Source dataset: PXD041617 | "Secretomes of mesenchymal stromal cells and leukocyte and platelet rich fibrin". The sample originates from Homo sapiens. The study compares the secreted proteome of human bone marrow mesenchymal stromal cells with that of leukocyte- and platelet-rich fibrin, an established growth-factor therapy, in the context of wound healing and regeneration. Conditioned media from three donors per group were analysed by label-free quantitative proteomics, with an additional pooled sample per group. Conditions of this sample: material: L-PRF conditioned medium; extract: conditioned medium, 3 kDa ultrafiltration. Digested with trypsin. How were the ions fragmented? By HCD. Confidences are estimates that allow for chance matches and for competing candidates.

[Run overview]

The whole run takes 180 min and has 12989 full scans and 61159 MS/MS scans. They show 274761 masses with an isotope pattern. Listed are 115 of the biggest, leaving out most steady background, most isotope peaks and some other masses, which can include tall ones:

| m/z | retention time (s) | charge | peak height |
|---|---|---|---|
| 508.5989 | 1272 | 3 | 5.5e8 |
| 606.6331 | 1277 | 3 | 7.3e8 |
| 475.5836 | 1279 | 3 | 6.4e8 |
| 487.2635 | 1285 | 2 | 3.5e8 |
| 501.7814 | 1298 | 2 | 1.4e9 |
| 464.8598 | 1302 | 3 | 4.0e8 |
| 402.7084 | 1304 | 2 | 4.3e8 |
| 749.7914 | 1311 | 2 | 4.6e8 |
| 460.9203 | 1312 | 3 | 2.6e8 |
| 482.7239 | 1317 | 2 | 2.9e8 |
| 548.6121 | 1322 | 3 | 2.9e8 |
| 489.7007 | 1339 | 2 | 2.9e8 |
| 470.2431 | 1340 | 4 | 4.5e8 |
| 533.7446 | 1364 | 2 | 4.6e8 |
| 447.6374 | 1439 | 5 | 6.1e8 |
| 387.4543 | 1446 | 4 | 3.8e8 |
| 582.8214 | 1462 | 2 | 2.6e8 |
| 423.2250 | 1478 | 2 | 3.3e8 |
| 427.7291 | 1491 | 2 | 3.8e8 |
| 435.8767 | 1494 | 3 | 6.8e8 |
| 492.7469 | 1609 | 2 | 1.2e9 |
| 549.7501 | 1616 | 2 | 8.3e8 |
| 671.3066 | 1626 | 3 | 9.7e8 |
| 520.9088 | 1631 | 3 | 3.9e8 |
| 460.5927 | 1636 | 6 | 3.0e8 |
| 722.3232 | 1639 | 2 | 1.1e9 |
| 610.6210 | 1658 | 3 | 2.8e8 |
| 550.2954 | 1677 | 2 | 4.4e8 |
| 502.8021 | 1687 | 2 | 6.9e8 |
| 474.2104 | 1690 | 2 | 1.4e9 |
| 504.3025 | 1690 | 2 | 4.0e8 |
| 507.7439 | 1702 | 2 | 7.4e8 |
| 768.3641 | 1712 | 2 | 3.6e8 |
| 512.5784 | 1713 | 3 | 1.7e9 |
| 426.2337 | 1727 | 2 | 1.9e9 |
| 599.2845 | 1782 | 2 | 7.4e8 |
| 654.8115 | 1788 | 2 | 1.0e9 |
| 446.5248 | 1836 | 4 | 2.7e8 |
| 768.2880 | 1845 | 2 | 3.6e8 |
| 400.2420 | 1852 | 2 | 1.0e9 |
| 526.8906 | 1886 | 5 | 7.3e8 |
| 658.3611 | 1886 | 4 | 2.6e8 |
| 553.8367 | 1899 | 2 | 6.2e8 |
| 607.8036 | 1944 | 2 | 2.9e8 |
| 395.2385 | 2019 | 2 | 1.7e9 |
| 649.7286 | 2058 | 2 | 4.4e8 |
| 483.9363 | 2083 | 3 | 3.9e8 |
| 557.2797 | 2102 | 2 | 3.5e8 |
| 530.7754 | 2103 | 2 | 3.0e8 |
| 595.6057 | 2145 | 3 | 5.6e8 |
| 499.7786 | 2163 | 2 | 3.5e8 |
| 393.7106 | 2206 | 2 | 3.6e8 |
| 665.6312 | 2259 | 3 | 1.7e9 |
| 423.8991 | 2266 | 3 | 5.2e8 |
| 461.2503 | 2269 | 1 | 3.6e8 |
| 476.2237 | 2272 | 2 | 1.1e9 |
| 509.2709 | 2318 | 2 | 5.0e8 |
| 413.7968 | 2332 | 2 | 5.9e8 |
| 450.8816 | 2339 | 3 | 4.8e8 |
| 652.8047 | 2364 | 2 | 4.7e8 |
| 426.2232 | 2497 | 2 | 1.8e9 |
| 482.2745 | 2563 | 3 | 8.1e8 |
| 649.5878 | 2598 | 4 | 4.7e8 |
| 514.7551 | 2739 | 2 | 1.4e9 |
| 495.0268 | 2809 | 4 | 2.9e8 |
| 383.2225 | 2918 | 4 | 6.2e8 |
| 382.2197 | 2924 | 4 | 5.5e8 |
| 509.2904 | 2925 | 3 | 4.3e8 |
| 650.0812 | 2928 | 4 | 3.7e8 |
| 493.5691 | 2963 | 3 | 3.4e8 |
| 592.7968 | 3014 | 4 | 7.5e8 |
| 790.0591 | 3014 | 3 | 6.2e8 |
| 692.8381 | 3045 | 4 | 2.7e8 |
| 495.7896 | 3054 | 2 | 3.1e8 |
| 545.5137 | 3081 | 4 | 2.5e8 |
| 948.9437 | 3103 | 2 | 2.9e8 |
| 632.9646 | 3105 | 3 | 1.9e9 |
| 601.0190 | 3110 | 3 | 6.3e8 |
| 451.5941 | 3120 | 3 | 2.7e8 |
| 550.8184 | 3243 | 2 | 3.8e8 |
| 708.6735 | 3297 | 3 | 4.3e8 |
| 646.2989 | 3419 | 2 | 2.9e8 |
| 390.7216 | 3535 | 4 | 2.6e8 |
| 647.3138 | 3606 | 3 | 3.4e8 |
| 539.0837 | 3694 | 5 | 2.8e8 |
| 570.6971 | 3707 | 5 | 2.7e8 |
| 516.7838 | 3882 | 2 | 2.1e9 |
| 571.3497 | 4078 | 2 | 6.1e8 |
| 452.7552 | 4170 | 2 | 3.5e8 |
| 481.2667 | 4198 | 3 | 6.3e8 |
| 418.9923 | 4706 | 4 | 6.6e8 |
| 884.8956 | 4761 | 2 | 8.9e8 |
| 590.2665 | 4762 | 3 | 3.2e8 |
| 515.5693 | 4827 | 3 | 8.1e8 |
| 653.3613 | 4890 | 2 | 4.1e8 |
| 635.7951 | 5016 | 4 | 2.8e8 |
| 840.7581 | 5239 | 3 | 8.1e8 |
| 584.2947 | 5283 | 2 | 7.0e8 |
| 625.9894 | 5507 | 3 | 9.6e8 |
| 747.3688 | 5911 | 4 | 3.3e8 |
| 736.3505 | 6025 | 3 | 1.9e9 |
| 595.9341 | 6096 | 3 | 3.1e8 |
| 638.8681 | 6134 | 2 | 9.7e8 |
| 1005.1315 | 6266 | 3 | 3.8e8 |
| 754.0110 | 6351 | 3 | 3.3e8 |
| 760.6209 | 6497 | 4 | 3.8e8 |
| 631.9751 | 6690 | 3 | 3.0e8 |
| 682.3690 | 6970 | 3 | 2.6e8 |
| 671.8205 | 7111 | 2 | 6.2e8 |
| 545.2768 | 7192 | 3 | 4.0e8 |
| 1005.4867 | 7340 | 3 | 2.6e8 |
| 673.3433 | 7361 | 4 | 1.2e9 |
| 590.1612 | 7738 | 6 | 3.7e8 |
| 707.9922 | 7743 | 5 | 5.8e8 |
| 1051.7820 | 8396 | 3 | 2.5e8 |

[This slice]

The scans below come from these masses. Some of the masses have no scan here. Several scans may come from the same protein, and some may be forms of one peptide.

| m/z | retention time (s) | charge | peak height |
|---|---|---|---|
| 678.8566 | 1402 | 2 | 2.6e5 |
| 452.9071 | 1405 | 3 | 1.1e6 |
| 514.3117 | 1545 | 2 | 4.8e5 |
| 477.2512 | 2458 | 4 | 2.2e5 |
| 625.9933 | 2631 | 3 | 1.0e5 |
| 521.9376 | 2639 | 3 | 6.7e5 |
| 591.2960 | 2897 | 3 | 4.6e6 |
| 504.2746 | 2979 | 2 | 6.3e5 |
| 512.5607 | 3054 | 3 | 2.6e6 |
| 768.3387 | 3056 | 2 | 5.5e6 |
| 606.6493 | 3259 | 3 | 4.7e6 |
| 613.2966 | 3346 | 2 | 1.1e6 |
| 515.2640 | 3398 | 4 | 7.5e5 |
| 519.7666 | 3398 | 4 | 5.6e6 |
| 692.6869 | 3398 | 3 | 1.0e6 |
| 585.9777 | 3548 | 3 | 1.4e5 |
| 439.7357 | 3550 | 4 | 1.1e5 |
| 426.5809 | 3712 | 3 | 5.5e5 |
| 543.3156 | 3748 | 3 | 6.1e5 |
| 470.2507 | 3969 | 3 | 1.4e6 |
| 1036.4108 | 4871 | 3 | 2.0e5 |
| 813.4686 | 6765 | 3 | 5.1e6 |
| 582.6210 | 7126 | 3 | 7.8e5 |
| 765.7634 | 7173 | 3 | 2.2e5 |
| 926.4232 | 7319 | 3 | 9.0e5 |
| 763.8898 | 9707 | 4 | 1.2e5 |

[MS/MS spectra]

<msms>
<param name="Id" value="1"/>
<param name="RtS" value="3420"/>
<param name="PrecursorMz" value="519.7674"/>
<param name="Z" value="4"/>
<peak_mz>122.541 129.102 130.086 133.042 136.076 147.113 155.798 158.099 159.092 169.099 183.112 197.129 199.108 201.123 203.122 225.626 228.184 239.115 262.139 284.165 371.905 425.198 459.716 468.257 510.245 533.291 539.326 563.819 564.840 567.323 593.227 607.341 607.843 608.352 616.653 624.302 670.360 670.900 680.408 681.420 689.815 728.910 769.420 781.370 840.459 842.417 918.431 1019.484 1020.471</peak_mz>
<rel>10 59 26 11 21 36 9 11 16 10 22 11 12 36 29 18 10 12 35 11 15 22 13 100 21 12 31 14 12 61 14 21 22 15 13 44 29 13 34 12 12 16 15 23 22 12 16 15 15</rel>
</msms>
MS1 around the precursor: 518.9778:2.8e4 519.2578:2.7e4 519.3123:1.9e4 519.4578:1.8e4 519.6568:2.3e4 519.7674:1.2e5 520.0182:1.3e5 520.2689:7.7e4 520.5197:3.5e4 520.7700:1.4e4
Identified fragments: 147.113 (y_1 +K); 262.139 (y_2 +D); 425.198 (y_3 +Y); 781.370 (y_6 +NEI); 918.431 (y_7 +H); 459.716 (y_7++); 1019.484 (y_8 +T); 510.245 (y_8++); 624.302 (y_10++ +VE); 689.815 (y_11++ +M); 616.653 (y_15+++); 129.102 (y_1-H2O); 130.086 (y_1-NH3); 468.257 (b_4-H2O); 567.323 (b_5-H2O); 284.165 (b_5-H2O++); 680.408 (b_6-H2O); 201.123 (a_2); 239.115 (int(TH)); 136.076 (imm Y)
Sequence: EVTRVLMVETHNEIYDK 0.99

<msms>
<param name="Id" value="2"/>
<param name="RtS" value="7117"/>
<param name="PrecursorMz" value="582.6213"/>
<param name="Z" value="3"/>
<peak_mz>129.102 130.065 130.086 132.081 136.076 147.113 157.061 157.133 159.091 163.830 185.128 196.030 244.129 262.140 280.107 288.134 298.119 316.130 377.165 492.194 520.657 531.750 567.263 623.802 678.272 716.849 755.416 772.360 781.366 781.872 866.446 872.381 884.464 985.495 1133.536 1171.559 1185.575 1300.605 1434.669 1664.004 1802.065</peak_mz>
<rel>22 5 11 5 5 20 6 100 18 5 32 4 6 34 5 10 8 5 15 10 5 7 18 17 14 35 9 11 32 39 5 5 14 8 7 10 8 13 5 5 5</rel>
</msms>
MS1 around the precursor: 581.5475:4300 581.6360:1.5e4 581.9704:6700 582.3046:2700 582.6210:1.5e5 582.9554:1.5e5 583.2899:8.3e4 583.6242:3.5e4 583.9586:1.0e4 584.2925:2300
Identified fragments: 147.113 (y_1 +K); 262.140 (y_2 +D); 377.165 (y_3 +D); 492.194 (y_4 +D); 678.272 (y_5 +W); 531.750 (y_8++ +RID); 1133.536 (y_9 +A); 567.263 (y_9++); 623.802 (y_10++ +L); 716.849 (y_11++ +W); 781.366 (y_12++ +E); 185.128 (b_2 +AL); 129.102 (y_1-H2O); 130.086 (y_1-NH3); 244.129 (y_2-H2O); 772.360 (y_12-H2O++); 157.133 (a_2); 288.134 (int(EW-CO)); 298.119 (int(EW-H2O)); 316.130 (int(EW)); 159.091 (imm W); 781.872 (y_12++ 13C)
Sequence: ALEWLARIDWDDDK 0.99

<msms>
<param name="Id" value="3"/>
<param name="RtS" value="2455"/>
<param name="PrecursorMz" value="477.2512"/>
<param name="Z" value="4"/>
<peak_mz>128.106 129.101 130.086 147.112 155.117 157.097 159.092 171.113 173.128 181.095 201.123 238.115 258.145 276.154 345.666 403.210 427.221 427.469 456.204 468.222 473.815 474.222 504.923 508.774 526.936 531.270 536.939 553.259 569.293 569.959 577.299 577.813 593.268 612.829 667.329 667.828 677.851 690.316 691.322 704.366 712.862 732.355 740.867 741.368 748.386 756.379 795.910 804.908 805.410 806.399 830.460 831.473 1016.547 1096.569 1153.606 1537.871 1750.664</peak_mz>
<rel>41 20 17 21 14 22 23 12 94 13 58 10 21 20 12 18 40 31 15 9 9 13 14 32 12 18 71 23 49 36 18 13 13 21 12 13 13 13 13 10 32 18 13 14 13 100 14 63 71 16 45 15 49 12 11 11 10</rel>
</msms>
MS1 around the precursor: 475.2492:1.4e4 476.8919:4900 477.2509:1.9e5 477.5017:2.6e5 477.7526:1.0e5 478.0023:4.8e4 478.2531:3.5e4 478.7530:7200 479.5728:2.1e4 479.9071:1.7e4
Identified fragments: 147.112 (y_1 +K); 276.154 (y_2 +E); 830.460 (y_7); 1016.547 (y_8 +W); 508.774 (y_8++); 1153.606 (y_9 +H); 577.299 (y_9++); 612.829 (y_10++ +A); 712.862 (y_12++ +AE); 756.379 (y_13++ +S); 804.908 (y_14++ +P); 536.939 (y_14+++); 569.293 (y_15+++ +P); 427.221 (y_15++++); 201.123 (b_2 +VT); 129.101 (y_1-H2O); 130.086 (y_1-NH3); 258.145 (y_2-H2O); 795.910 (y_14-H2O++); 173.128 (a_2); 171.113 (int(AV)); 456.204 (int(PSAEA)); 553.259 (int(PPSAEA)); 593.268 (int(PSAEAH)); 159.092 (imm W); 427.469 (y_15++++ 13C); 805.410 (y_14++ 13C)
Sequence: VTPPSAEAHWAVRVEEK 0.99

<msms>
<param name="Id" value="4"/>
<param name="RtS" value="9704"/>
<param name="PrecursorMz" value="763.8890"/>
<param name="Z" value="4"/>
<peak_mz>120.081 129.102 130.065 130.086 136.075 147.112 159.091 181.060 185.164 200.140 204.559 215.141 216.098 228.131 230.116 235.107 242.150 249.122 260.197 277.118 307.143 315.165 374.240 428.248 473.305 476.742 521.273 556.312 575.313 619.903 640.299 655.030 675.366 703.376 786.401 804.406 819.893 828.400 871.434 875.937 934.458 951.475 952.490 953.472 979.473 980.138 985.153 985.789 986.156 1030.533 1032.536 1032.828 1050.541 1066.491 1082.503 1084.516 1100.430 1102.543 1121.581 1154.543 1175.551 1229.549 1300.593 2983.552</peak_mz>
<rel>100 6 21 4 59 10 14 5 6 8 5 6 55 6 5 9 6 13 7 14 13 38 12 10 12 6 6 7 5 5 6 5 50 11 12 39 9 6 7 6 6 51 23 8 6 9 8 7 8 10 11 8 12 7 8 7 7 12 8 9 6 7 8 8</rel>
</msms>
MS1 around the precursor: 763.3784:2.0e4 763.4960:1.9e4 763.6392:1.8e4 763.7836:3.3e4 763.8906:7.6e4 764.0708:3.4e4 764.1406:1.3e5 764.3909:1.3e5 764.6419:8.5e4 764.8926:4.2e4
Identified fragments: 147.112 (y_1 +K); 260.197 (y_2 +L); 374.240 (y_3 +N); 473.305 (y_4 +V); 675.366 (y_6 +SD); 804.406 (y_7 +E); 951.475 (y_8 +F); 1050.541 (y_9 +V); 1121.581 (y_10 +A); 1175.551 (y_20++); 216.098 (b_2 +SQ); 315.165 (b_3 +V); 428.248 (b_4 +L); 556.312 (b_5 +Q); 703.376 (b_6 +F); 828.400 (b_14++); 129.102 (y_1-H2O); 130.086 (y_1-NH3); 786.401 (y_7-H2O); 934.458 (y_8-NH3); 1032.536 (y_9-H2O); 819.893 (b_14-NH3++); 875.937 (b_15-H2O++); 235.107 (int(FS)); 242.150 (int(LQ)); 249.122 (int(FE-CO)); 277.118 (int(FE)); 120.081 (imm F); 136.075 (imm Y)
Sequence: SQVLQFFSSDIC[+57.0215]RSIYAVFESDVNLK 0.90

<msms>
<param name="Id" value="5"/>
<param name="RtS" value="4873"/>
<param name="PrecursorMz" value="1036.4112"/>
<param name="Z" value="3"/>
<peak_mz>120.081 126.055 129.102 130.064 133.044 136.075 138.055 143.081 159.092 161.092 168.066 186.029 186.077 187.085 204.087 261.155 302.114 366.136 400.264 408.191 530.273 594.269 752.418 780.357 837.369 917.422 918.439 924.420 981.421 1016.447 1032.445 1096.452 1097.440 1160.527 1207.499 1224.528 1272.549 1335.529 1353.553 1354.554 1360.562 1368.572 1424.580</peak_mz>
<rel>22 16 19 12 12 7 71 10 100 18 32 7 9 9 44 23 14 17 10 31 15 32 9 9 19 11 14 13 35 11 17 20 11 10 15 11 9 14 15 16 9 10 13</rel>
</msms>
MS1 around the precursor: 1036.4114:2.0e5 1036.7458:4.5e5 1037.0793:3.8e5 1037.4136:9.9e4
Identified fragments: none
Sequence: not identified

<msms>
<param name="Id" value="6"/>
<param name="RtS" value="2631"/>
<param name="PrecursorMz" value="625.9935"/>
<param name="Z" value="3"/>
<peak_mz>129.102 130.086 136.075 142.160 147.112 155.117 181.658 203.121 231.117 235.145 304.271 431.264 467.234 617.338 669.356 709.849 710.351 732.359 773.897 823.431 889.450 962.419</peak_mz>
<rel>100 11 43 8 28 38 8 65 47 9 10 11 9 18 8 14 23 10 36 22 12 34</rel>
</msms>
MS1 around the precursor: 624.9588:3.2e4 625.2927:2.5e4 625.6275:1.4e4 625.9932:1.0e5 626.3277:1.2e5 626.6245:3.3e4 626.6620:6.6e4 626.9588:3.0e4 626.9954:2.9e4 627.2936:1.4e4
Identified fragments: 147.112 (y_1 +K); 431.264 (y_4 +GNI); 617.338 (y_5 +W); 732.359 (y_6 +D); 962.419 (y_8 +DD); 709.849 (y_13++); 773.897 (y_14++ +K); 823.431 (y_15++ +V); 231.117 (b_2 +VM); 129.102 (y_1-H2O); 130.086 (y_1-NH3); 203.121 (a_2); 710.351 (y_13++ 13C)
Sequence: VMVKGGTLKDDDWGNIK 0.99

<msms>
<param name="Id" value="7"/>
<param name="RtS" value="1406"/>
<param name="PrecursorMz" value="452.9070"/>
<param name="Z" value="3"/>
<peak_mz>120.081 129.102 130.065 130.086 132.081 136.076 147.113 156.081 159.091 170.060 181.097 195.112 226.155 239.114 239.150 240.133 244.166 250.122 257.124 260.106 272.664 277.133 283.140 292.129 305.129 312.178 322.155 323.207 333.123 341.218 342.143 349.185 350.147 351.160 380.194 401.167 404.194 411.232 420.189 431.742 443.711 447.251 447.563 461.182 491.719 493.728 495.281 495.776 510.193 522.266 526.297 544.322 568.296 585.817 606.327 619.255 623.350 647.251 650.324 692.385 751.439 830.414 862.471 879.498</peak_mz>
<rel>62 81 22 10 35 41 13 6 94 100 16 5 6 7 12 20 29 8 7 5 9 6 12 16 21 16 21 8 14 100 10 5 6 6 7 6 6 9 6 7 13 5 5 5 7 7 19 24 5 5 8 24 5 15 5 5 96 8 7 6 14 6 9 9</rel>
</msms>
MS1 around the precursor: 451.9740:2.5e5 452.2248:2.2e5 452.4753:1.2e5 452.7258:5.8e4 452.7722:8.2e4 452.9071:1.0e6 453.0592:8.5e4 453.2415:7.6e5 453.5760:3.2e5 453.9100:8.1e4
Identified fragments: 147.113 (y_1 +K); 244.166 (y_2 +P); 341.218 (y_3 +P); 526.297 (y_5 +GQ); 623.350 (y_6 +P); 312.178 (y_6++); 751.439 (y_7 +K); 879.498 (y_8 +Q); 585.817 (y_10++ +YQ); 350.147 (b_2 +WY); 129.102 (y_1-H2O); 130.086 (y_1-NH3); 226.155 (y_2-H2O); 323.207 (y_3-H2O); 606.327 (y_6-NH3); 862.471 (y_8-NH3); 431.742 (y_8-NH3++); 495.776 (y_9-NH3++); 461.182 (b_3-NH3); 322.155 (a_2); 195.112 (int(PP)); 257.124 (int(QQ)); 283.140 (int(PGQ)); 292.129 (int(YQ)); 380.194 (int(PGQP)); 411.232 (int(QKPG)); 420.189 (int(YQQ)); 136.076 (imm Y); 159.091 (imm W)
Sequence: WYQQKPGQPPK 0.99

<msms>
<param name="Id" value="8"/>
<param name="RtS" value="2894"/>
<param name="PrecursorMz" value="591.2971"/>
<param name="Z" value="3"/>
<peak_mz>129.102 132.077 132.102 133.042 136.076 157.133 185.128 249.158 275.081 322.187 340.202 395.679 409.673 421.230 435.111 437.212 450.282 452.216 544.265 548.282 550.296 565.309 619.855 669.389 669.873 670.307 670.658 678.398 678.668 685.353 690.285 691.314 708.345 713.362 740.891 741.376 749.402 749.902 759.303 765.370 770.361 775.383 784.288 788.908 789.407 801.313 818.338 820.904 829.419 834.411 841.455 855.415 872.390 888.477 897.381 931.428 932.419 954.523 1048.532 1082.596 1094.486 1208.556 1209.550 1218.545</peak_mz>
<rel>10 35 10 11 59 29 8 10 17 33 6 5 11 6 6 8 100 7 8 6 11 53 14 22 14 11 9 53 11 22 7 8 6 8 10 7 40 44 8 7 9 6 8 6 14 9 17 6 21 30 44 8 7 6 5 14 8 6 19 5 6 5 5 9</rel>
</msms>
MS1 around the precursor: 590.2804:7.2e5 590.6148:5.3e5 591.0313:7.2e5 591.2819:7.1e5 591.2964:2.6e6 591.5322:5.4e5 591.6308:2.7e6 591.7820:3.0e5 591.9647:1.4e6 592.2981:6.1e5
Identified fragments: 450.282 (y_3 +FRK); 565.309 (y_4 +D); 678.398 (y_5 +I); 841.455 (y_6 +Y); 421.230 (y_6++); 1082.596 (y_8 +QL); 619.855 (y_9++ +R); 669.389 (y_10++ +V); 749.402 (y_11++ +C[+57.0215]); 829.419 (y_12++ +C[+57.0215]); 275.081 (b_2 +NC[+57.0215]); 435.111 (b_3 +C[+57.0215]); 690.285 (b_5 +VR); 818.338 (b_6 +Q); 409.673 (b_6++); 931.428 (b_7 +L); 1094.486 (b_8 +Y); 129.102 (y_1-H2O); 548.282 (y_4-NH3); 740.891 (y_11-NH3++); 820.904 (y_12-NH3++); 801.313 (b_6-NH3); 544.265 (int(C[+57.0215]VRQ)); 133.042 (imm C(cam)); 136.076 (imm Y); 749.902 (y_11++ 13C)
Sequence: NC[+57.0215]C[+57.0215]VRQLYIDFRK 0.99

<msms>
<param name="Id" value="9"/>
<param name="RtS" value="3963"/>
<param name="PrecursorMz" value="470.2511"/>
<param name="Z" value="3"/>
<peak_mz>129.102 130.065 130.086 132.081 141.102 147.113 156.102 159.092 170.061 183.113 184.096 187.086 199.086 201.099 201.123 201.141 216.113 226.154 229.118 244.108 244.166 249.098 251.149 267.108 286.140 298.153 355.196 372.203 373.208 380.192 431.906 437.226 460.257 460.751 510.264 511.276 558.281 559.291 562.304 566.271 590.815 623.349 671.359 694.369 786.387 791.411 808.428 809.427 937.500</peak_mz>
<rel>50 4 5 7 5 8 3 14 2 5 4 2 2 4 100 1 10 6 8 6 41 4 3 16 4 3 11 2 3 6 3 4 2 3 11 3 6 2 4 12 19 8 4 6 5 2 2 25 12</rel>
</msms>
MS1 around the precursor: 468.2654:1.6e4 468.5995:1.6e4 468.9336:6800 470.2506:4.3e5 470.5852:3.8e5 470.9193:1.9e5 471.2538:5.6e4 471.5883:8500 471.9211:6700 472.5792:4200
Identified fragments: 147.113 (y_1 +K); 244.166 (y_2 +P); 373.208 (y_3 +E); 510.264 (y_4 +H); 623.349 (y_5 +I); 809.427 (y_6 +W); 562.304 (y_8++ +WK); 590.815 (y_9++ +G); 431.906 (y_10+++ +L); 229.118 (b_2 +DL); 286.140 (b_3 +G); 786.387 (b_6 +WKW); 129.102 (y_1-H2O); 130.086 (y_1-NH3); 226.154 (y_2-H2O); 355.196 (y_3-H2O); 791.411 (y_6-H2O); 460.257 (y_7-H2O++); 460.751 (y_7-NH3++); 201.123 (a_2); 216.113 (int(GW-CO)); 244.108 (int(GW)); 249.098 (int(HE-H2O)); 251.149 (int(IH)); 267.108 (int(HE)); 372.203 (int(GWK)); 380.192 (int(IHE)); 437.226 (int(WIH)); 558.281 (int(GWKW)); 566.271 (int(WIHE)); 159.092 (imm W)
Sequence: DLGWKWIHEPK 0.99

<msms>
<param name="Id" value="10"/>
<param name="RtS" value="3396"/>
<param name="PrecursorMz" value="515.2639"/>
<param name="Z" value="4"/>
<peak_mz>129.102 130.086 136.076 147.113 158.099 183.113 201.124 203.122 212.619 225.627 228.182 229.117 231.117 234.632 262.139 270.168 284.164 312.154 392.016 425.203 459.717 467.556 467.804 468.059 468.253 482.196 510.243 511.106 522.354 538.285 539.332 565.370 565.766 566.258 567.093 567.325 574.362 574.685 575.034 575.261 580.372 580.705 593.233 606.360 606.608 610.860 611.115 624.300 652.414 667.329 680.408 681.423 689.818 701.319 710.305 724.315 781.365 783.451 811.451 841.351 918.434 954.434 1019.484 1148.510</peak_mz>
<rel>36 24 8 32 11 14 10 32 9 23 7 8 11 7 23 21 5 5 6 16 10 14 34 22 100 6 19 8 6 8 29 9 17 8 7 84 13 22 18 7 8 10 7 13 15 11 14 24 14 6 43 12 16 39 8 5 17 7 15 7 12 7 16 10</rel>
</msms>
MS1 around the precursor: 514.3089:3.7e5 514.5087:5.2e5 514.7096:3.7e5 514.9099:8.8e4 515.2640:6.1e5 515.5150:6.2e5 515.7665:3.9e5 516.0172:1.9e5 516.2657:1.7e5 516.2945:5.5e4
Against scan 1, this peptide measures about 18.01 Da lighter. Shared peaks include scan 1's y_3, y_6, y_7, y_7++, y_8, y_8++, y_10++ and y_11++.
Identified fragments: 147.113 (y_1 +K); 262.139 (y_2 +D); 425.203 (y_3 +Y); 538.285 (y_4 +I); 667.329 (y_5 +E); 781.365 (y_6 +N); 918.434 (y_7 +H); 459.717 (y_7++); 1019.484 (y_8 +T); 510.243 (y_8++); 1148.510 (y_9 +E); 624.300 (y_10++ +V); 689.818 (y_11++ +M); 229.117 (b_2 +EV); 312.154 (b_3 +T[-18.0106]); 468.253 (b_4 +R); 234.632 (b_4++); 567.325 (b_5 +V); 284.164 (b_5++); 680.408 (b_6 +L); 811.451 (b_7 +M); 129.102 (y_1-H2O); 130.086 (y_1-NH3); 565.766 (y_9-H2O++); 566.258 (y_9-NH3++); 225.627 (b_4-H2O++); 201.124 (a_2); 539.332 (a_5); 652.414 (a_6); 783.451 (a_7); 183.113 (int(VT[-18.0106])); 203.122 (int(MV-CO)); 231.117 (int(MV)); 482.196 (int(ETHN)); 136.076 (imm Y)
Sequence: EVT[-18.0106]RVLMVETHNEIYDK 0.80

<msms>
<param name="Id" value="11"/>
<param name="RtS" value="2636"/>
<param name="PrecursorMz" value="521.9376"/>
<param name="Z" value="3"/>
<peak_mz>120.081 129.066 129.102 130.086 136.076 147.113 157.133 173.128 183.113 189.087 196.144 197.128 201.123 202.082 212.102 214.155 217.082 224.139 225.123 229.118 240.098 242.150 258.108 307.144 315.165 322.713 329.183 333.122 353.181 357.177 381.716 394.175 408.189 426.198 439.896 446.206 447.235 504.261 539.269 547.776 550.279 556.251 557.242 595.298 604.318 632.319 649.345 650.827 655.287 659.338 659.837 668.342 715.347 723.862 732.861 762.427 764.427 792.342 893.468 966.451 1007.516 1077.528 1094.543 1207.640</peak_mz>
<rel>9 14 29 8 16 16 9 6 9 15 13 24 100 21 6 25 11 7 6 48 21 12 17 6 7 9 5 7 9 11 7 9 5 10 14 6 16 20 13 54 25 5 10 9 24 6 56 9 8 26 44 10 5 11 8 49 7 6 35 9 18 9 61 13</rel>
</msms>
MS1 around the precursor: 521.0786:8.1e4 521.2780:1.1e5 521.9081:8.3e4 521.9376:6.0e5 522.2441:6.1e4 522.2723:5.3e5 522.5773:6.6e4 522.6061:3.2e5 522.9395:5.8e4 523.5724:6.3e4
Identified fragments: 147.113 (y_1 +K); 307.144 (y_2 +C[+57.0215]); 394.175 (y_3 +S); 550.279 (y_4 +R); 649.345 (y_5 +V); 762.427 (y_6 +I); 381.716 (y_6++); 893.468 (y_7 +M); 447.235 (y_7++); 1007.516 (y_8 +N); 504.261 (y_8++); 1094.543 (y_9 +S); 547.776 (y_9++); 1207.640 (y_10 +L); 604.318 (y_10++); 668.342 (y_11++ +Q); 732.861 (y_12++ +E); 229.118 (b_2 +VE); 357.177 (b_3 +Q); 129.102 (y_1-H2O); 130.086 (y_1-NH3); 632.319 (y_5-NH3); 1077.528 (y_9-NH3); 539.269 (y_9-NH3++); 659.338 (y_11-H2O++); 659.837 (y_11-NH3++); 723.862 (y_12-H2O++); 201.123 (a_2); 329.183 (a_3); 202.082 (int(SN)); 214.155 (int(QL-CO)); 240.098 (int(EQ-H2O)); 242.150 (int(QL)); 258.108 (int(EQ)); 315.165 (int(LSN)); 333.122 (int(SNM)); 446.206 (int(LSNM))
Sequence: VEQLSNMIVRSC[+57.0215]K 0.99

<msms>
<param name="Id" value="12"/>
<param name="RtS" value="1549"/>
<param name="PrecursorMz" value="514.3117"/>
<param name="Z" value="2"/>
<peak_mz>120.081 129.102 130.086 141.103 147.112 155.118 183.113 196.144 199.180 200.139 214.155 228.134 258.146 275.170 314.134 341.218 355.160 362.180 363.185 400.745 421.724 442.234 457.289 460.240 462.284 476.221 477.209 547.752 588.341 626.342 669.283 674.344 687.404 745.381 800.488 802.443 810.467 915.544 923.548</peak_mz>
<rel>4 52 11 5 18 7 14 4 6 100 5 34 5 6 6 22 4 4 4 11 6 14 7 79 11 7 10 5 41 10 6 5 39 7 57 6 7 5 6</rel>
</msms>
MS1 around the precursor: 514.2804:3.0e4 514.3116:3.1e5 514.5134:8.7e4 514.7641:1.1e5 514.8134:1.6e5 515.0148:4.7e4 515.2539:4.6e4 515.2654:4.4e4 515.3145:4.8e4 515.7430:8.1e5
Identified fragments: 147.112 (y_1 +K); 363.185 (y_3 +SE); 460.240 (y_4 +P); 687.404 (y_6 +VK); 800.488 (y_7 +L); 400.745 (y_7++); 457.289 (y_8++ +L); 228.134 (b_2 +NL); 341.218 (b_3 +L); 129.102 (y_1-H2O); 130.086 (y_1-NH3); 258.146 (y_2-H2O); 442.234 (y_4-H2O); 200.139 (a_2); 314.134 (int(PSE))
Sequence: NLLVKPSEK 0.99

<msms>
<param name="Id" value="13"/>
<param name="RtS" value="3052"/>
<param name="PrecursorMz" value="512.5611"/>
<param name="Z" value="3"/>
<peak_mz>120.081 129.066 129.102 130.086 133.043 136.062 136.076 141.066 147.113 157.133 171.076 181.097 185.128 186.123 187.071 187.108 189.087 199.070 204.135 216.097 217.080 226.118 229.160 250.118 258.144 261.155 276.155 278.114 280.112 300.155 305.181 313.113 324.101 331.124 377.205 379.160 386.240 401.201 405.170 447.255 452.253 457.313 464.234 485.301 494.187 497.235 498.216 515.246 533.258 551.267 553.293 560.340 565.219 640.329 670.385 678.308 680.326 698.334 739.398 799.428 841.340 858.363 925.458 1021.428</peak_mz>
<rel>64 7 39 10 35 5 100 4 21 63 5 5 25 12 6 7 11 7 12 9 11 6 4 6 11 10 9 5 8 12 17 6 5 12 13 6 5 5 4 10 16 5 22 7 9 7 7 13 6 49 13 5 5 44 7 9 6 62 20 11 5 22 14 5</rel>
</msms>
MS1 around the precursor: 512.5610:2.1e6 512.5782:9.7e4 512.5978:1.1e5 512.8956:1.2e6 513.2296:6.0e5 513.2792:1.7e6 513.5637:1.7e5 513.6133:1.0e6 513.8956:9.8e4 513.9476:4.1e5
Identified fragments: 147.113 (y_1 +K); 276.155 (y_2 +E); 377.205 (y_3 +T); 464.234 (y_4 +S); 551.267 (y_5 +S); 698.334 (y_6 +F); 858.363 (y_7 +C[+57.0215]); 1021.428 (y_8 +Y); 185.128 (b_2 +AL); 300.155 (b_3 +D); 401.201 (b_4 +T); 515.246 (b_5 +N); 678.308 (b_6 +Y); 129.102 (y_1-H2O); 130.086 (y_1-NH3); 258.144 (y_2-H2O); 533.258 (y_5-H2O); 680.326 (y_6-H2O); 841.340 (y_7-NH3); 497.235 (b_5-H2O); 498.216 (b_5-NH3); 157.133 (a_2); 171.076 (int(ST-H2O)); 189.087 (int(ST)); 199.070 (int(DT-H2O)); 216.097 (int(TN)); 217.080 (int(DT)); 250.118 (int(NY-CO)); 278.114 (int(NY)); 313.113 (int(DTN-H2O)); 324.101 (int(YC[+57.0215])); 331.124 (int(DTN)); 379.160 (int(TNY)); 494.187 (int(DTNY)); 120.081 (imm F); 133.043 (imm C(cam)); 136.076 (imm Y)
Sequence: ALDTNYC[+57.0215]FSSTEK 0.99
Likely co-fragmented peptide: GKLSVQGEVSTFTGK, 3+, precursor 513.28. Ions: 186.123 (b_2); 204.135 (y_2); 305.181 (y_3); 386.240 (b_4); 452.253 (y_4); 553.293 (y_5); 640.329 (y_6); 670.385 (b_7); 739.398 (y_7); 799.428 (b_8); 925.458 (y_9)

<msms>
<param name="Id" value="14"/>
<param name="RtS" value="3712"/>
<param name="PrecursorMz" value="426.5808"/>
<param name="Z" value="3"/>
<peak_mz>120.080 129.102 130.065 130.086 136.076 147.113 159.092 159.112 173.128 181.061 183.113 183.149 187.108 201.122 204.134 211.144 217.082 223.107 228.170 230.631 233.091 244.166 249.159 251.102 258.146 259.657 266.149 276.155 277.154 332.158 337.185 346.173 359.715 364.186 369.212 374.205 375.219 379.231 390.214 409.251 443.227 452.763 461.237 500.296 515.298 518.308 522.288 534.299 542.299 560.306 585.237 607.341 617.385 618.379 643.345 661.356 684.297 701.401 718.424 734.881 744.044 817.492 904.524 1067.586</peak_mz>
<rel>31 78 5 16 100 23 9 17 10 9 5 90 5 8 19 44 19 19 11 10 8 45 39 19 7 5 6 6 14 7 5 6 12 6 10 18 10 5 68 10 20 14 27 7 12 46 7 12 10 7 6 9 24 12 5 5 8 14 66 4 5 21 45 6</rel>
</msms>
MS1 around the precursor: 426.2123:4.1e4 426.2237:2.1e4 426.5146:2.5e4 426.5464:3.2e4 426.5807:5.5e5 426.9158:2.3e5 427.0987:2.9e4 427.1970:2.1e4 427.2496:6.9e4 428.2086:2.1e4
Identified fragments: 147.113 (y_1 +K); 204.134 (y_2 +G); 390.214 (y_3 +W); 518.308 (y_4 +K); 259.657 (y_4++); 718.424 (y_6 +TV); 359.715 (y_6++); 817.492 (y_7 +V); 409.251 (y_7++); 904.524 (y_8 +S); 452.763 (y_8++); 1067.586 (y_9 +Y); 534.299 (y_9++); 211.144 (b_2 +PL); 374.205 (b_3 +Y); 461.237 (b_4 +S); 560.306 (b_5 +V); 661.356 (b_6 +T); 129.102 (y_1-H2O); 130.086 (y_1-NH3); 187.108 (y_2-NH3); 500.296 (y_4-H2O); 701.401 (y_6-NH3); 443.227 (b_4-H2O); 542.299 (b_5-H2O); 643.345 (b_6-H2O); 183.149 (a_2); 173.128 (int(VT-CO)); 183.113 (int(VT-H2O)); 201.122 (int(VT)); 223.107 (int(YS-CO)); 228.170 (int(VK)); 233.091 (int(YS-H2O)); 249.159 (int(LY-CO)); 251.102 (int(YS)); 277.154 (int(LY)); 346.173 (int(LYS-H2O)); 364.186 (int(LYS)); 515.298 (int(TVKW)); 136.076 (imm Y); 159.092 (imm W)
Sequence: PLYSVTVKWGK 0.99

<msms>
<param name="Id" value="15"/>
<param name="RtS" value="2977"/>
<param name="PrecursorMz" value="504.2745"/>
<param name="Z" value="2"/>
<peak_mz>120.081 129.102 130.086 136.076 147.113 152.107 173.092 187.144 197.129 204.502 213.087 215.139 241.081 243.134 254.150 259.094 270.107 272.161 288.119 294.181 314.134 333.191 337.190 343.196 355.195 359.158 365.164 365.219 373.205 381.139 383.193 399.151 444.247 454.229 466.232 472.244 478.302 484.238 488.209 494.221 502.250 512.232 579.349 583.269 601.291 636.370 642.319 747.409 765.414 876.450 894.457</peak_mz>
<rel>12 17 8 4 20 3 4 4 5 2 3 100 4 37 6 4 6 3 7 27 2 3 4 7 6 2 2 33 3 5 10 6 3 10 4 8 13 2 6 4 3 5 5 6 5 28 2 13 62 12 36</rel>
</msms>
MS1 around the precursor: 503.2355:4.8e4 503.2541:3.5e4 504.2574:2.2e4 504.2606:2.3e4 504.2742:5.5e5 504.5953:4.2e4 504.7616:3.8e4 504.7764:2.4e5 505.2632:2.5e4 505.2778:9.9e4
Identified fragments: 147.113 (y_1 +K); 294.181 (y_2 +F); 365.219 (y_3 +A); 478.302 (y_4 +I); 579.349 (y_5 +T); 636.370 (y_6 +G); 765.414 (y_7 +E); 894.457 (y_8 +E); 243.134 (b_2 +LE); 129.102 (y_1-H2O); 130.086 (y_1-NH3); 747.409 (y_7-H2O); 876.450 (y_8-H2O); 512.232 (b_5-H2O); 215.139 (a_2); 241.081 (int(EE-H2O)); 254.150 (int(GTI-H2O)); 259.094 (int(EE)); 270.107 (int(EGT-H2O)); 272.161 (int(GTI)); 288.119 (int(EGT)); 343.196 (int(GTIA)); 120.081 (imm F)
Sequence: LEEGTIAFK 0.99

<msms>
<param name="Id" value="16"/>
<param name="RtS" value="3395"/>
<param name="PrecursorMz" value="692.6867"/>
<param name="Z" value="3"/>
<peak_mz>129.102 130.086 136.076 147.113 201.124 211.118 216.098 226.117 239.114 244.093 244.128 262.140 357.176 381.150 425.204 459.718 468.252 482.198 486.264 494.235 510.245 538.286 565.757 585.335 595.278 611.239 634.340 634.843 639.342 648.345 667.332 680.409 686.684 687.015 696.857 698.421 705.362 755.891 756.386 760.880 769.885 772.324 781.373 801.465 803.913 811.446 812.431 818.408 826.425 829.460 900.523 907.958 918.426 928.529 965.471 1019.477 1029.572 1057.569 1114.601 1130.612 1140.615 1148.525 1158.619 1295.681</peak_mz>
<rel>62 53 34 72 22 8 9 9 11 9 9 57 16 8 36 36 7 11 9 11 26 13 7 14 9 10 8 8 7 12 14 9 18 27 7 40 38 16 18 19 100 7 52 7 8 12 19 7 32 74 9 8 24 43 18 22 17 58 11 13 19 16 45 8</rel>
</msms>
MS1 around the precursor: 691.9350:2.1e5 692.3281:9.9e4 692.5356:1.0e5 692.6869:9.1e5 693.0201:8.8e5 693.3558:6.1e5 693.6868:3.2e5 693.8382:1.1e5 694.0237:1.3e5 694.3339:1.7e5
The same neutral mass as scan 1, in a different charge state and at about the same time. Shared peaks include that scan's y_1, y_2, y_3, y_6, y_7, y_7++, y_8 and y_8++.
Identified fragments: 147.113 (y_1 +K); 262.140 (y_2 +D); 425.204 (y_3 +Y); 538.286 (y_4 +I); 667.332 (y_5 +E); 781.373 (y_6 +N); 918.426 (y_7 +H); 459.718 (y_7++); 1019.477 (y_8 +T); 510.245 (y_8++); 1148.525 (y_9 +E); 486.264 (b_4); 585.335 (b_5 +V); 698.421 (b_6 +L); 829.460 (b_7 +M); 928.529 (b_8 +V); 1057.569 (b_9 +E); 1158.619 (b_10 +T); 1295.681 (b_11 +H); 648.345 (b_11++); 705.362 (b_12++ +N); 769.885 (b_13++ +E); 826.425 (b_14++ +I); 907.958 (b_15++ +Y); 965.471 (b_16++ +D); 129.102 (y_1-H2O); 130.086 (y_1-NH3); 244.128 (y_2-H2O); 565.757 (y_9-H2O++); 468.252 (b_4-H2O); 680.409 (b_6-H2O); 811.446 (b_7-H2O); 812.431 (b_7-NH3); 1140.615 (b_10-H2O); 639.342 (b_11-H2O++); 696.857 (b_12-NH3++); 760.880 (b_13-H2O++); 201.124 (a_2); 801.465 (a_7); 1029.572 (a_9); 686.684 (precursor-H2O+++); 687.015 (precursor-NH3+++); 211.118 (int(TH-CO)); 216.098 (int(NE-CO)); 239.114 (int(TH)); 244.093 (int(NE)); 357.176 (int(NEI)); 381.150 (int(HNE)); 482.198 (int(ETHN)); 494.235 (int(HNEI)); 136.076 (imm Y)
Sequence: EVTRVLMVETHNEIYDK 0.99

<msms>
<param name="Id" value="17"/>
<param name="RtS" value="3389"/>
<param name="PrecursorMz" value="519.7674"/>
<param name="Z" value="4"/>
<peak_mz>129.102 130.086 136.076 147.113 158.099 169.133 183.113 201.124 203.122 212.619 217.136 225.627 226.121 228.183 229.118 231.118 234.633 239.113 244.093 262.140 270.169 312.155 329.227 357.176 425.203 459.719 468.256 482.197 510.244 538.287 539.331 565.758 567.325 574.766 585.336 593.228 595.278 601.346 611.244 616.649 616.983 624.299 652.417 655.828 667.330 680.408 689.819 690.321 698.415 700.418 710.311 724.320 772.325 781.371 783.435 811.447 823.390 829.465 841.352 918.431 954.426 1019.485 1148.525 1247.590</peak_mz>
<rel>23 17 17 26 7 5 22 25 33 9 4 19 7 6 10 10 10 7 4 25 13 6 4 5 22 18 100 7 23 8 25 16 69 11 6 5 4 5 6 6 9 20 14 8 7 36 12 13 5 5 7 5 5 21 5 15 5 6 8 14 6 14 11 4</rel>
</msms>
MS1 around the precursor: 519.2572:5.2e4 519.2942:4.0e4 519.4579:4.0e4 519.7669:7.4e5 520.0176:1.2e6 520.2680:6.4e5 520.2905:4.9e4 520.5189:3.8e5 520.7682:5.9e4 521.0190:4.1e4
The same precursor as scan 1. Shared peaks include scan 1's y_6, y_7, y_7++, y_8, y_8++, y_10++, y_11++ and y_15+++.
Identified fragments: 147.113 (y_1 +K); 262.140 (y_2 +D); 425.203 (y_3 +Y); 538.287 (y_4 +I); 667.330 (y_5 +E); 781.371 (y_6 +N); 918.431 (y_7 +H); 459.719 (y_7++); 1019.485 (y_8 +T); 510.244 (y_8++); 1148.525 (y_9 +E); 574.766 (y_9++); 1247.590 (y_10 +V); 624.299 (y_10++); 689.819 (y_11++ +M); 616.649 (y_15+++); 229.118 (b_2 +EV); 585.336 (b_5 +TRV); 698.415 (b_6 +L); 829.465 (b_7 +M); 129.102 (y_1-H2O); 130.086 (y_1-NH3); 565.758 (y_9-H2O++); 312.155 (b_3-H2O); 468.256 (b_4-H2O); 234.633 (b_4-H2O++); 567.325 (b_5-H2O); 680.408 (b_6-H2O); 811.447 (b_7-H2O); 201.124 (a_2); 203.122 (int(MV-CO)); 231.118 (int(MV)); 239.113 (int(TH)); 244.093 (int(NE)); 357.176 (int(NEI)); 482.197 (int(ETHN)); 136.076 (imm Y); 616.983 (y_15+++ 13C); 690.321 (y_11++ 13C)
Sequence: EVTRVLMVETHNEIYDK 0.99

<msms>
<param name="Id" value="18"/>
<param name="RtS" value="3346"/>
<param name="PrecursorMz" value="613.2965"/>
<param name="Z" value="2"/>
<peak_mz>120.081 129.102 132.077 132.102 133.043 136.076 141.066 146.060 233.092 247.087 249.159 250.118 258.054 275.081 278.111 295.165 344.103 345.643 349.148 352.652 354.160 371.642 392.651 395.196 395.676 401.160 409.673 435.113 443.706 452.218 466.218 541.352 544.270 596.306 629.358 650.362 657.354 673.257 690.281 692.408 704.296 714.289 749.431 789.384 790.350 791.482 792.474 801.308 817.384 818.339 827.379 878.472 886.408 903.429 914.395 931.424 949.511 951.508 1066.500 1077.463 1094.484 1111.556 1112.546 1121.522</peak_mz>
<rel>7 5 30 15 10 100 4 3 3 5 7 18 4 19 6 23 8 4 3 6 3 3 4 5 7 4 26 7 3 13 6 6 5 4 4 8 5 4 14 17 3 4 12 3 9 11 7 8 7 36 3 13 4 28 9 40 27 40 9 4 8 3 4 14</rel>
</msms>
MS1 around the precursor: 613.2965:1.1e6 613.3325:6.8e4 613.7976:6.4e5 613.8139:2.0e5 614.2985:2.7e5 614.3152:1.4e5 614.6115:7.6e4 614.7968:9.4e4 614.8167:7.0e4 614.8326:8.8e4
Against scan 8, the neutral mass is about 546.29 Da lighter. The peaks in common include scan 8's b_2, b_3, b_5, b_6, b_6++, b_7 and b_8. Moved by the same mass: scan 8's y_5 to 132.102 (y_1 here), y_6 to 295.165 (y_2 here).
Identified fragments: 132.102 (y_1 +I); 295.165 (y_2 +Y); 692.408 (y_5 +RQL); 791.482 (y_6 +V); 951.508 (y_7 +C[+57.0215]); 275.081 (b_2 +NC[+57.0215]); 435.113 (b_3 +C[+57.0215]); 690.281 (b_5 +VR); 345.643 (b_5++); 818.339 (b_6 +Q); 409.673 (b_6++); 931.424 (b_7 +L); 466.218 (b_7++); 1094.484 (b_8 +Y); 258.054 (b_2-NH3); 673.257 (b_5-NH3); 801.308 (b_6-NH3); 401.160 (b_6-NH3++); 914.395 (b_7-NH3); 1077.463 (b_8-NH3); 247.087 (a_2); 790.350 (a_6); 903.429 (a_7); 544.270 (int(C[+57.0215]VRQ)); 133.043 (imm C(cam)); 136.076 (imm Y)
Sequence: NC[+57.0215]C[+57.0215]VRQLYI 0.99

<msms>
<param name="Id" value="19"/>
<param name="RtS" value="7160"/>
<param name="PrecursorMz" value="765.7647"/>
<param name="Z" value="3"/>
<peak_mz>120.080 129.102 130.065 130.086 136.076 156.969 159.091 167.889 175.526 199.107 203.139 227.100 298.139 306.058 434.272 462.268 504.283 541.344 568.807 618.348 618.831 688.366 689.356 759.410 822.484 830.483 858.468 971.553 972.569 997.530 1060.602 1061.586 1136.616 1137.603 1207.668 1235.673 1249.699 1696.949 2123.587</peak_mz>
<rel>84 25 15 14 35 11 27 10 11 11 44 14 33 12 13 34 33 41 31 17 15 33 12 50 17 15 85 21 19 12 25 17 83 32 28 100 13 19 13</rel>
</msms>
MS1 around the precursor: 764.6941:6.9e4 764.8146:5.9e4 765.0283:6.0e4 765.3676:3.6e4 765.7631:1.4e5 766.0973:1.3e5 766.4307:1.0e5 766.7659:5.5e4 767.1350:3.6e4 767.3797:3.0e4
Identified fragments: 203.139 (y_2 +LA); 1060.602 (y_11); 541.344 (b_5); 822.484 (b_8 +PPS); 504.283 (b_10++ +QG); 1136.616 (b_11 +E); 568.807 (b_11++); 1235.673 (b_12 +V); 618.348 (b_12++); 1696.949 (b_17); 997.530 (b_20++ +PEA); 298.139 (int(PEA))
Sequence: LRLASPPSQGEVPPGPLPEAVLA 0.90

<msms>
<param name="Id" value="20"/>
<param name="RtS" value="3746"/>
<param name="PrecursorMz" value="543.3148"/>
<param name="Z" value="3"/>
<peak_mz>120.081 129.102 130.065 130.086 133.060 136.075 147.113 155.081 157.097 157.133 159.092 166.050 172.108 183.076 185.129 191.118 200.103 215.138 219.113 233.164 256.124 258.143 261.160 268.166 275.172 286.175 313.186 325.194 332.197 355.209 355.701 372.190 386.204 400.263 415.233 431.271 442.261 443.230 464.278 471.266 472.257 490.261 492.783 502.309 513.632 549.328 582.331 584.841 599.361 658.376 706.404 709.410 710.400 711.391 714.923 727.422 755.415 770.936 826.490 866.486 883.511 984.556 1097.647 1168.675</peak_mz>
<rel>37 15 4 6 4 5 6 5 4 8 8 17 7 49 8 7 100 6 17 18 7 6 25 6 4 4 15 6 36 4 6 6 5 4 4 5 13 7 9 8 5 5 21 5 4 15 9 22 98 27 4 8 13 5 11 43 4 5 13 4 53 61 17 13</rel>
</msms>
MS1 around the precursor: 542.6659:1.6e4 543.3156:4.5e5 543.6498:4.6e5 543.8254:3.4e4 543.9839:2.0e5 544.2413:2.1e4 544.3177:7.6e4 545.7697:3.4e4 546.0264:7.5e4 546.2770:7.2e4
Identified fragments: 147.113 (y_1 +K); 275.172 (y_2 +Q); 431.271 (y_3 +R); 502.309 (y_4 +A); 599.361 (y_5 +P); 727.422 (y_6 +Q); 826.490 (y_7 +V); 883.511 (y_8 +G); 442.261 (y_8++); 984.556 (y_9 +T); 492.783 (y_9++); 1097.647 (y_10 +L); 549.328 (y_10++); 1168.675 (y_11 +A); 584.841 (y_11++); 658.376 (y_12++ +F); 714.923 (y_13++ +L); 200.103 (b_2 +AQ); 313.186 (b_3 +L); 129.102 (y_1-H2O); 130.086 (y_1-NH3); 258.143 (y_2-NH3); 582.331 (y_5-NH3); 710.400 (y_6-NH3); 355.701 (y_6-NH3++); 866.486 (y_8-NH3); 706.404 (y_13-NH3++); 183.076 (b_2-NH3); 443.230 (b_4-NH3); 172.108 (a_2); 157.097 (int(GV)); 157.133 (int(AL-CO)); 185.129 (int(AL)); 191.118 (int(FA-CO)); 215.138 (int(LT)); 219.113 (int(FA)); 233.164 (int(LF-CO)); 261.160 (int(LF)); 268.166 (int(ALT-H2O)); 286.175 (int(ALT)); 332.197 (int(LFA)); 386.204 (int(TGVQ)); 120.081 (imm F)
Sequence: AQLFALTGVQPARQK 0.99

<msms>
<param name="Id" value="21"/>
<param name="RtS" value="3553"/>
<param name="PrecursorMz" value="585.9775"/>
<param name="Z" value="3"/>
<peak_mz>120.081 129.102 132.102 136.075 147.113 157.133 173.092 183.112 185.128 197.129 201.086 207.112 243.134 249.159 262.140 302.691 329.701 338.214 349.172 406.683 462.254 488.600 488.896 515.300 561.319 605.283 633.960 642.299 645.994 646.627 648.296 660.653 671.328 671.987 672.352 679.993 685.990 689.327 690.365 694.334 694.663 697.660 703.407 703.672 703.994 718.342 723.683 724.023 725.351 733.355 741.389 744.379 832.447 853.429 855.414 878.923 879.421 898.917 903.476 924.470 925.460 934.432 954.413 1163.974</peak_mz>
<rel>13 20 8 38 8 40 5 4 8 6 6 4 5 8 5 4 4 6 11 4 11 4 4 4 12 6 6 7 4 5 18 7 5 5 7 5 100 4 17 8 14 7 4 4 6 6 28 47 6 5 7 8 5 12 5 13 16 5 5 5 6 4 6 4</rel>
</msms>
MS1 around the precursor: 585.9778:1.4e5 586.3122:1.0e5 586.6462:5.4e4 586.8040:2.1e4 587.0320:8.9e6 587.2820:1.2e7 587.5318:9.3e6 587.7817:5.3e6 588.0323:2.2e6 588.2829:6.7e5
Identified fragments: 147.113 (y_1 +K); 262.140 (y_2 +D); 349.172 (y_3 +S); 462.254 (y_4 +L); 561.319 (y_5 +V); 690.365 (y_6 +E); 853.429 (y_7 +Y); 924.470 (y_8 +A); 703.407 (b_6); 832.447 (b_7 +E); 903.476 (b_8 +A); 129.102 (y_1-H2O); 672.352 (y_6-H2O); 515.300 (b_4-H2O); 120.081 (imm F); 136.075 (imm Y)
Sequence: KFKEVAEAYEVLSDK 0.99

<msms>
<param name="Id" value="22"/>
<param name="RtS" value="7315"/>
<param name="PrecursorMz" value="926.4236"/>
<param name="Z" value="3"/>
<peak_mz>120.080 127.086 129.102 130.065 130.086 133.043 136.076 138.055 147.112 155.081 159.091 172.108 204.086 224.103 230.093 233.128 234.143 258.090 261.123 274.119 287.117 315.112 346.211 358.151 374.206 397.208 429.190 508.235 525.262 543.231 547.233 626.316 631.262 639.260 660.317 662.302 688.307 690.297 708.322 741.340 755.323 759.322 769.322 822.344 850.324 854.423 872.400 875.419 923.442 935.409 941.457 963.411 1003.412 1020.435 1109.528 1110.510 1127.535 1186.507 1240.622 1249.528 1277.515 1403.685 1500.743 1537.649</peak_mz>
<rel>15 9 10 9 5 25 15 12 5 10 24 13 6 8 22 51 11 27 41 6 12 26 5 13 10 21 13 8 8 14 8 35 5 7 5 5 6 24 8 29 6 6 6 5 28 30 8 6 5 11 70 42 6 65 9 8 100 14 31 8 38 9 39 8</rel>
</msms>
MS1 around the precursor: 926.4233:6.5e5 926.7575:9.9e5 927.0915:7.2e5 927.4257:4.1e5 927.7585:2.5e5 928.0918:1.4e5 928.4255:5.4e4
Identified fragments: 147.112 (y_1 +K); 234.143 (y_2 +S); 397.208 (y_3 +Y); 525.262 (y_4 +Q); 626.316 (y_5 +T); 741.340 (y_6 +D); 854.423 (y_7 +L); 941.457 (y_8 +S); 1127.535 (y_9 +W); 1240.622 (y_10 +I); 1403.685 (y_11 +Y); 1500.743 (y_12 +P); 358.151 (b_3 +GYH); 429.190 (b_4 +A); 543.231 (b_5 +N); 690.297 (b_6 +F); 850.324 (b_7 +C[+57.0215]); 963.411 (b_8 +L); 1020.435 (b_9 +G); 1277.515 (b_11 +PC[+57.0215]); 639.260 (b_11++); 1537.649 (b_13 +PY); 769.322 (b_13++); 129.102 (y_1-H2O); 130.086 (y_1-NH3); 508.235 (y_4-NH3); 923.442 (y_8-H2O); 1109.528 (y_9-H2O); 1110.510 (y_9-NH3); 1003.412 (b_9-NH3); 662.302 (a_6); 1249.528 (a_11); 127.086 (int(GP-CO)); 155.081 (int(GP)); 233.128 (int(PY-CO)); 258.090 (int(PC[+57.0215])); 261.123 (int(PY)); 274.119 (int(C[+57.0215]L)); 315.112 (int(GPC[+57.0215])); 374.206 (int(PYI)); 120.080 (imm F); 133.043 (imm C(cam)); 136.076 (imm Y); 159.091 (imm W)
Sequence: GYHANFC[+57.0215]LGPC[+57.0215]PYIWSLDTQYSK 0.99

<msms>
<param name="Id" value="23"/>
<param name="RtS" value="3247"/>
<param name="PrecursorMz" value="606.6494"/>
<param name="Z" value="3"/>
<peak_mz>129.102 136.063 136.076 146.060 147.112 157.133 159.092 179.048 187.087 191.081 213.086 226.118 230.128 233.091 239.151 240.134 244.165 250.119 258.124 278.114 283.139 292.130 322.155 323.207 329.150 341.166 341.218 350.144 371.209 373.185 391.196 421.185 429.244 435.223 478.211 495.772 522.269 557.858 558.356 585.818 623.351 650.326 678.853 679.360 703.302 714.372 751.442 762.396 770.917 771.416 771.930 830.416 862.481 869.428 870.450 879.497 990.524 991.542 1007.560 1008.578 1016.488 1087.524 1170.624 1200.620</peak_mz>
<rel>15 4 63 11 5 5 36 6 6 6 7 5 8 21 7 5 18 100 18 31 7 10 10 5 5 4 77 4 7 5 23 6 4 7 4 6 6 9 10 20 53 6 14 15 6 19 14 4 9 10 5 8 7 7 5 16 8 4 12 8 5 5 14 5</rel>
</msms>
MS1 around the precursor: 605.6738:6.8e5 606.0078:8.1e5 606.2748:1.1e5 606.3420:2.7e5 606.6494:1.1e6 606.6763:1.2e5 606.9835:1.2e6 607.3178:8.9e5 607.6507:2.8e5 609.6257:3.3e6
Against scan 7, this peptide measures about 461.23 Da heavier. Shared peaks include that scan's y_1, y_2, y_3, y_6, y_7, y_8 and y_10++.
Identified fragments: 147.112 (y_1 +K); 244.165 (y_2 +P); 341.218 (y_3 +P); 623.351 (y_6 +PGQ); 751.442 (y_7 +K); 879.497 (y_8 +Q); 1007.560 (y_9 +Q); 1170.624 (y_10 +Y); 585.818 (y_10++); 678.853 (y_11++ +W); 714.372 (y_12++ +A); 770.917 (y_13++ +L); 278.114 (b_2 +NY); 391.196 (b_3 +L); 129.102 (y_1-H2O); 323.207 (y_3-H2O); 862.481 (y_8-NH3); 990.524 (y_9-NH3); 495.772 (y_9-NH3++); 762.396 (y_13-NH3++); 373.185 (b_3-H2O); 250.119 (a_2); 226.118 (int(QP)); 230.128 (int(AW-CO)); 258.124 (int(AW)); 283.139 (int(PGQ)); 292.130 (int(YQ)); 371.209 (int(LAW)); 421.185 (int(AWY)); 136.076 (imm Y); 159.092 (imm W); 679.360 (y_11++ 13C); 771.416 (y_13++ 13C)
Sequence: NYLAWYQQKPGQPPK 0.99

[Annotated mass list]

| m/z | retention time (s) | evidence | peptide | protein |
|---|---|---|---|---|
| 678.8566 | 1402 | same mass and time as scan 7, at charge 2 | WYQQKPGQPPK | IGKV4-1 |
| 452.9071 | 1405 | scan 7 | WYQQKPGQPPK | IGKV4-1 |
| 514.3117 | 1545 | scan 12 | NLLVKPSEK | CD36 |
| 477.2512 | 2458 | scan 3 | VTPPSAEAHWAVRVEEK | EPS15L1 |
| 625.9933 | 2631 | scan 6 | VMVKGGTLKDDDWGNIK | USP14 |
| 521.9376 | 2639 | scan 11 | VEQLSNMIVRSC[+57.0215]K | TGFB1 |
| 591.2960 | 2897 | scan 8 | NC[+57.0215]C[+57.0215]VRQLYIDFRK | TGFB1 |
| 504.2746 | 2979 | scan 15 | LEEGTIAFK | CD36 |
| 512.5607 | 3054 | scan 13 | ALDTNYC[+57.0215]FSSTEK | TGFB1 |
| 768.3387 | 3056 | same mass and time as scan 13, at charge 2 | ALDTNYC[+57.0215]FSSTEK | TGFB1 |
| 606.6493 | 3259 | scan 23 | NYLAWYQQKPGQPPK | IGKV4-1 |
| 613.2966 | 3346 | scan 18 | NC[+57.0215]C[+57.0215]VRQLYI | TGFB1 |
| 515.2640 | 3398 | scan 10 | EVT[-18.0106]RVLMVETHNEIYDK (uncertain) | TGFB1, if the peptide is right |
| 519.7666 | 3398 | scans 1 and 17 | EVTRVLMVETHNEIYDK | TGFB1 |
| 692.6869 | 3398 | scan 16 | EVTRVLMVETHNEIYDK | TGFB1 |
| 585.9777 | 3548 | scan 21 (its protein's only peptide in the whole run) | KFKEVAEAYEVLSDK | DNAJB2 (rests on one peptide) |
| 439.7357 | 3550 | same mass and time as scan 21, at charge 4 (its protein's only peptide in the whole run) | KFKEVAEAYEVLSDK | DNAJB2 (rests on one peptide) |
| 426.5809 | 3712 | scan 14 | PLYSVTVKWGK | USP14 |
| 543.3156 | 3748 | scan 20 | AQLFALTGVQPARQK | USP14 |
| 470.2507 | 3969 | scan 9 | DLGWKWIHEPK | TGFB1 (or a close relative) |
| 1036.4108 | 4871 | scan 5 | unknown | - |
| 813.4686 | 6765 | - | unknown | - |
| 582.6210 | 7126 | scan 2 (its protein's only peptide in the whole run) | ALEWLARIDWDDDK | IGHV2-70D (rests on one peptide) |
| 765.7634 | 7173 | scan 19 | LRLASPPSQGEVPPGPLPEAVLA | TGFB1 |
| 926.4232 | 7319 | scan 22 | GYHANFC[+57.0215]LGPC[+57.0215]PYIWSLDTQYSK | TGFB1 |
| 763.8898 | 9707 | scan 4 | SQVLQFFSSDIC[+57.0215]RSIYAVFESDVNLK | CD36 |

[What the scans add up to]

- Scans 1, 8, 9, 11, 13, 16, 17, 18, 19 and 22: 8 peptides of Transforming growth factor beta-1 proprotein (TGFB1, P01137). These scans cover residues 57-79, 107-123, 279-338 and 376-388 of its 390 residues. 1 of the peptides could also come from a close relative. Scan 10 may belong here too.
- Scans 4, 12 and 15: 3 peptides of Platelet glycoprotein 4 (CD36, P16671). These scans cover residues 44-52, 261-286 and 390-398 of its 472 residues.
- Scans 6, 14 and 20: 3 peptides of Ubiquitin carboxyl-terminal hydrolase 14 (USP14, P54578). These scans cover residues 2-12 and 31-62 of its 494 residues.
- Scans 7 and 23: 2 peptides of Immunoglobulin kappa variable 4-1 (IGKV4-1, P06312). These scans cover residues 57-71 of its 121 residues.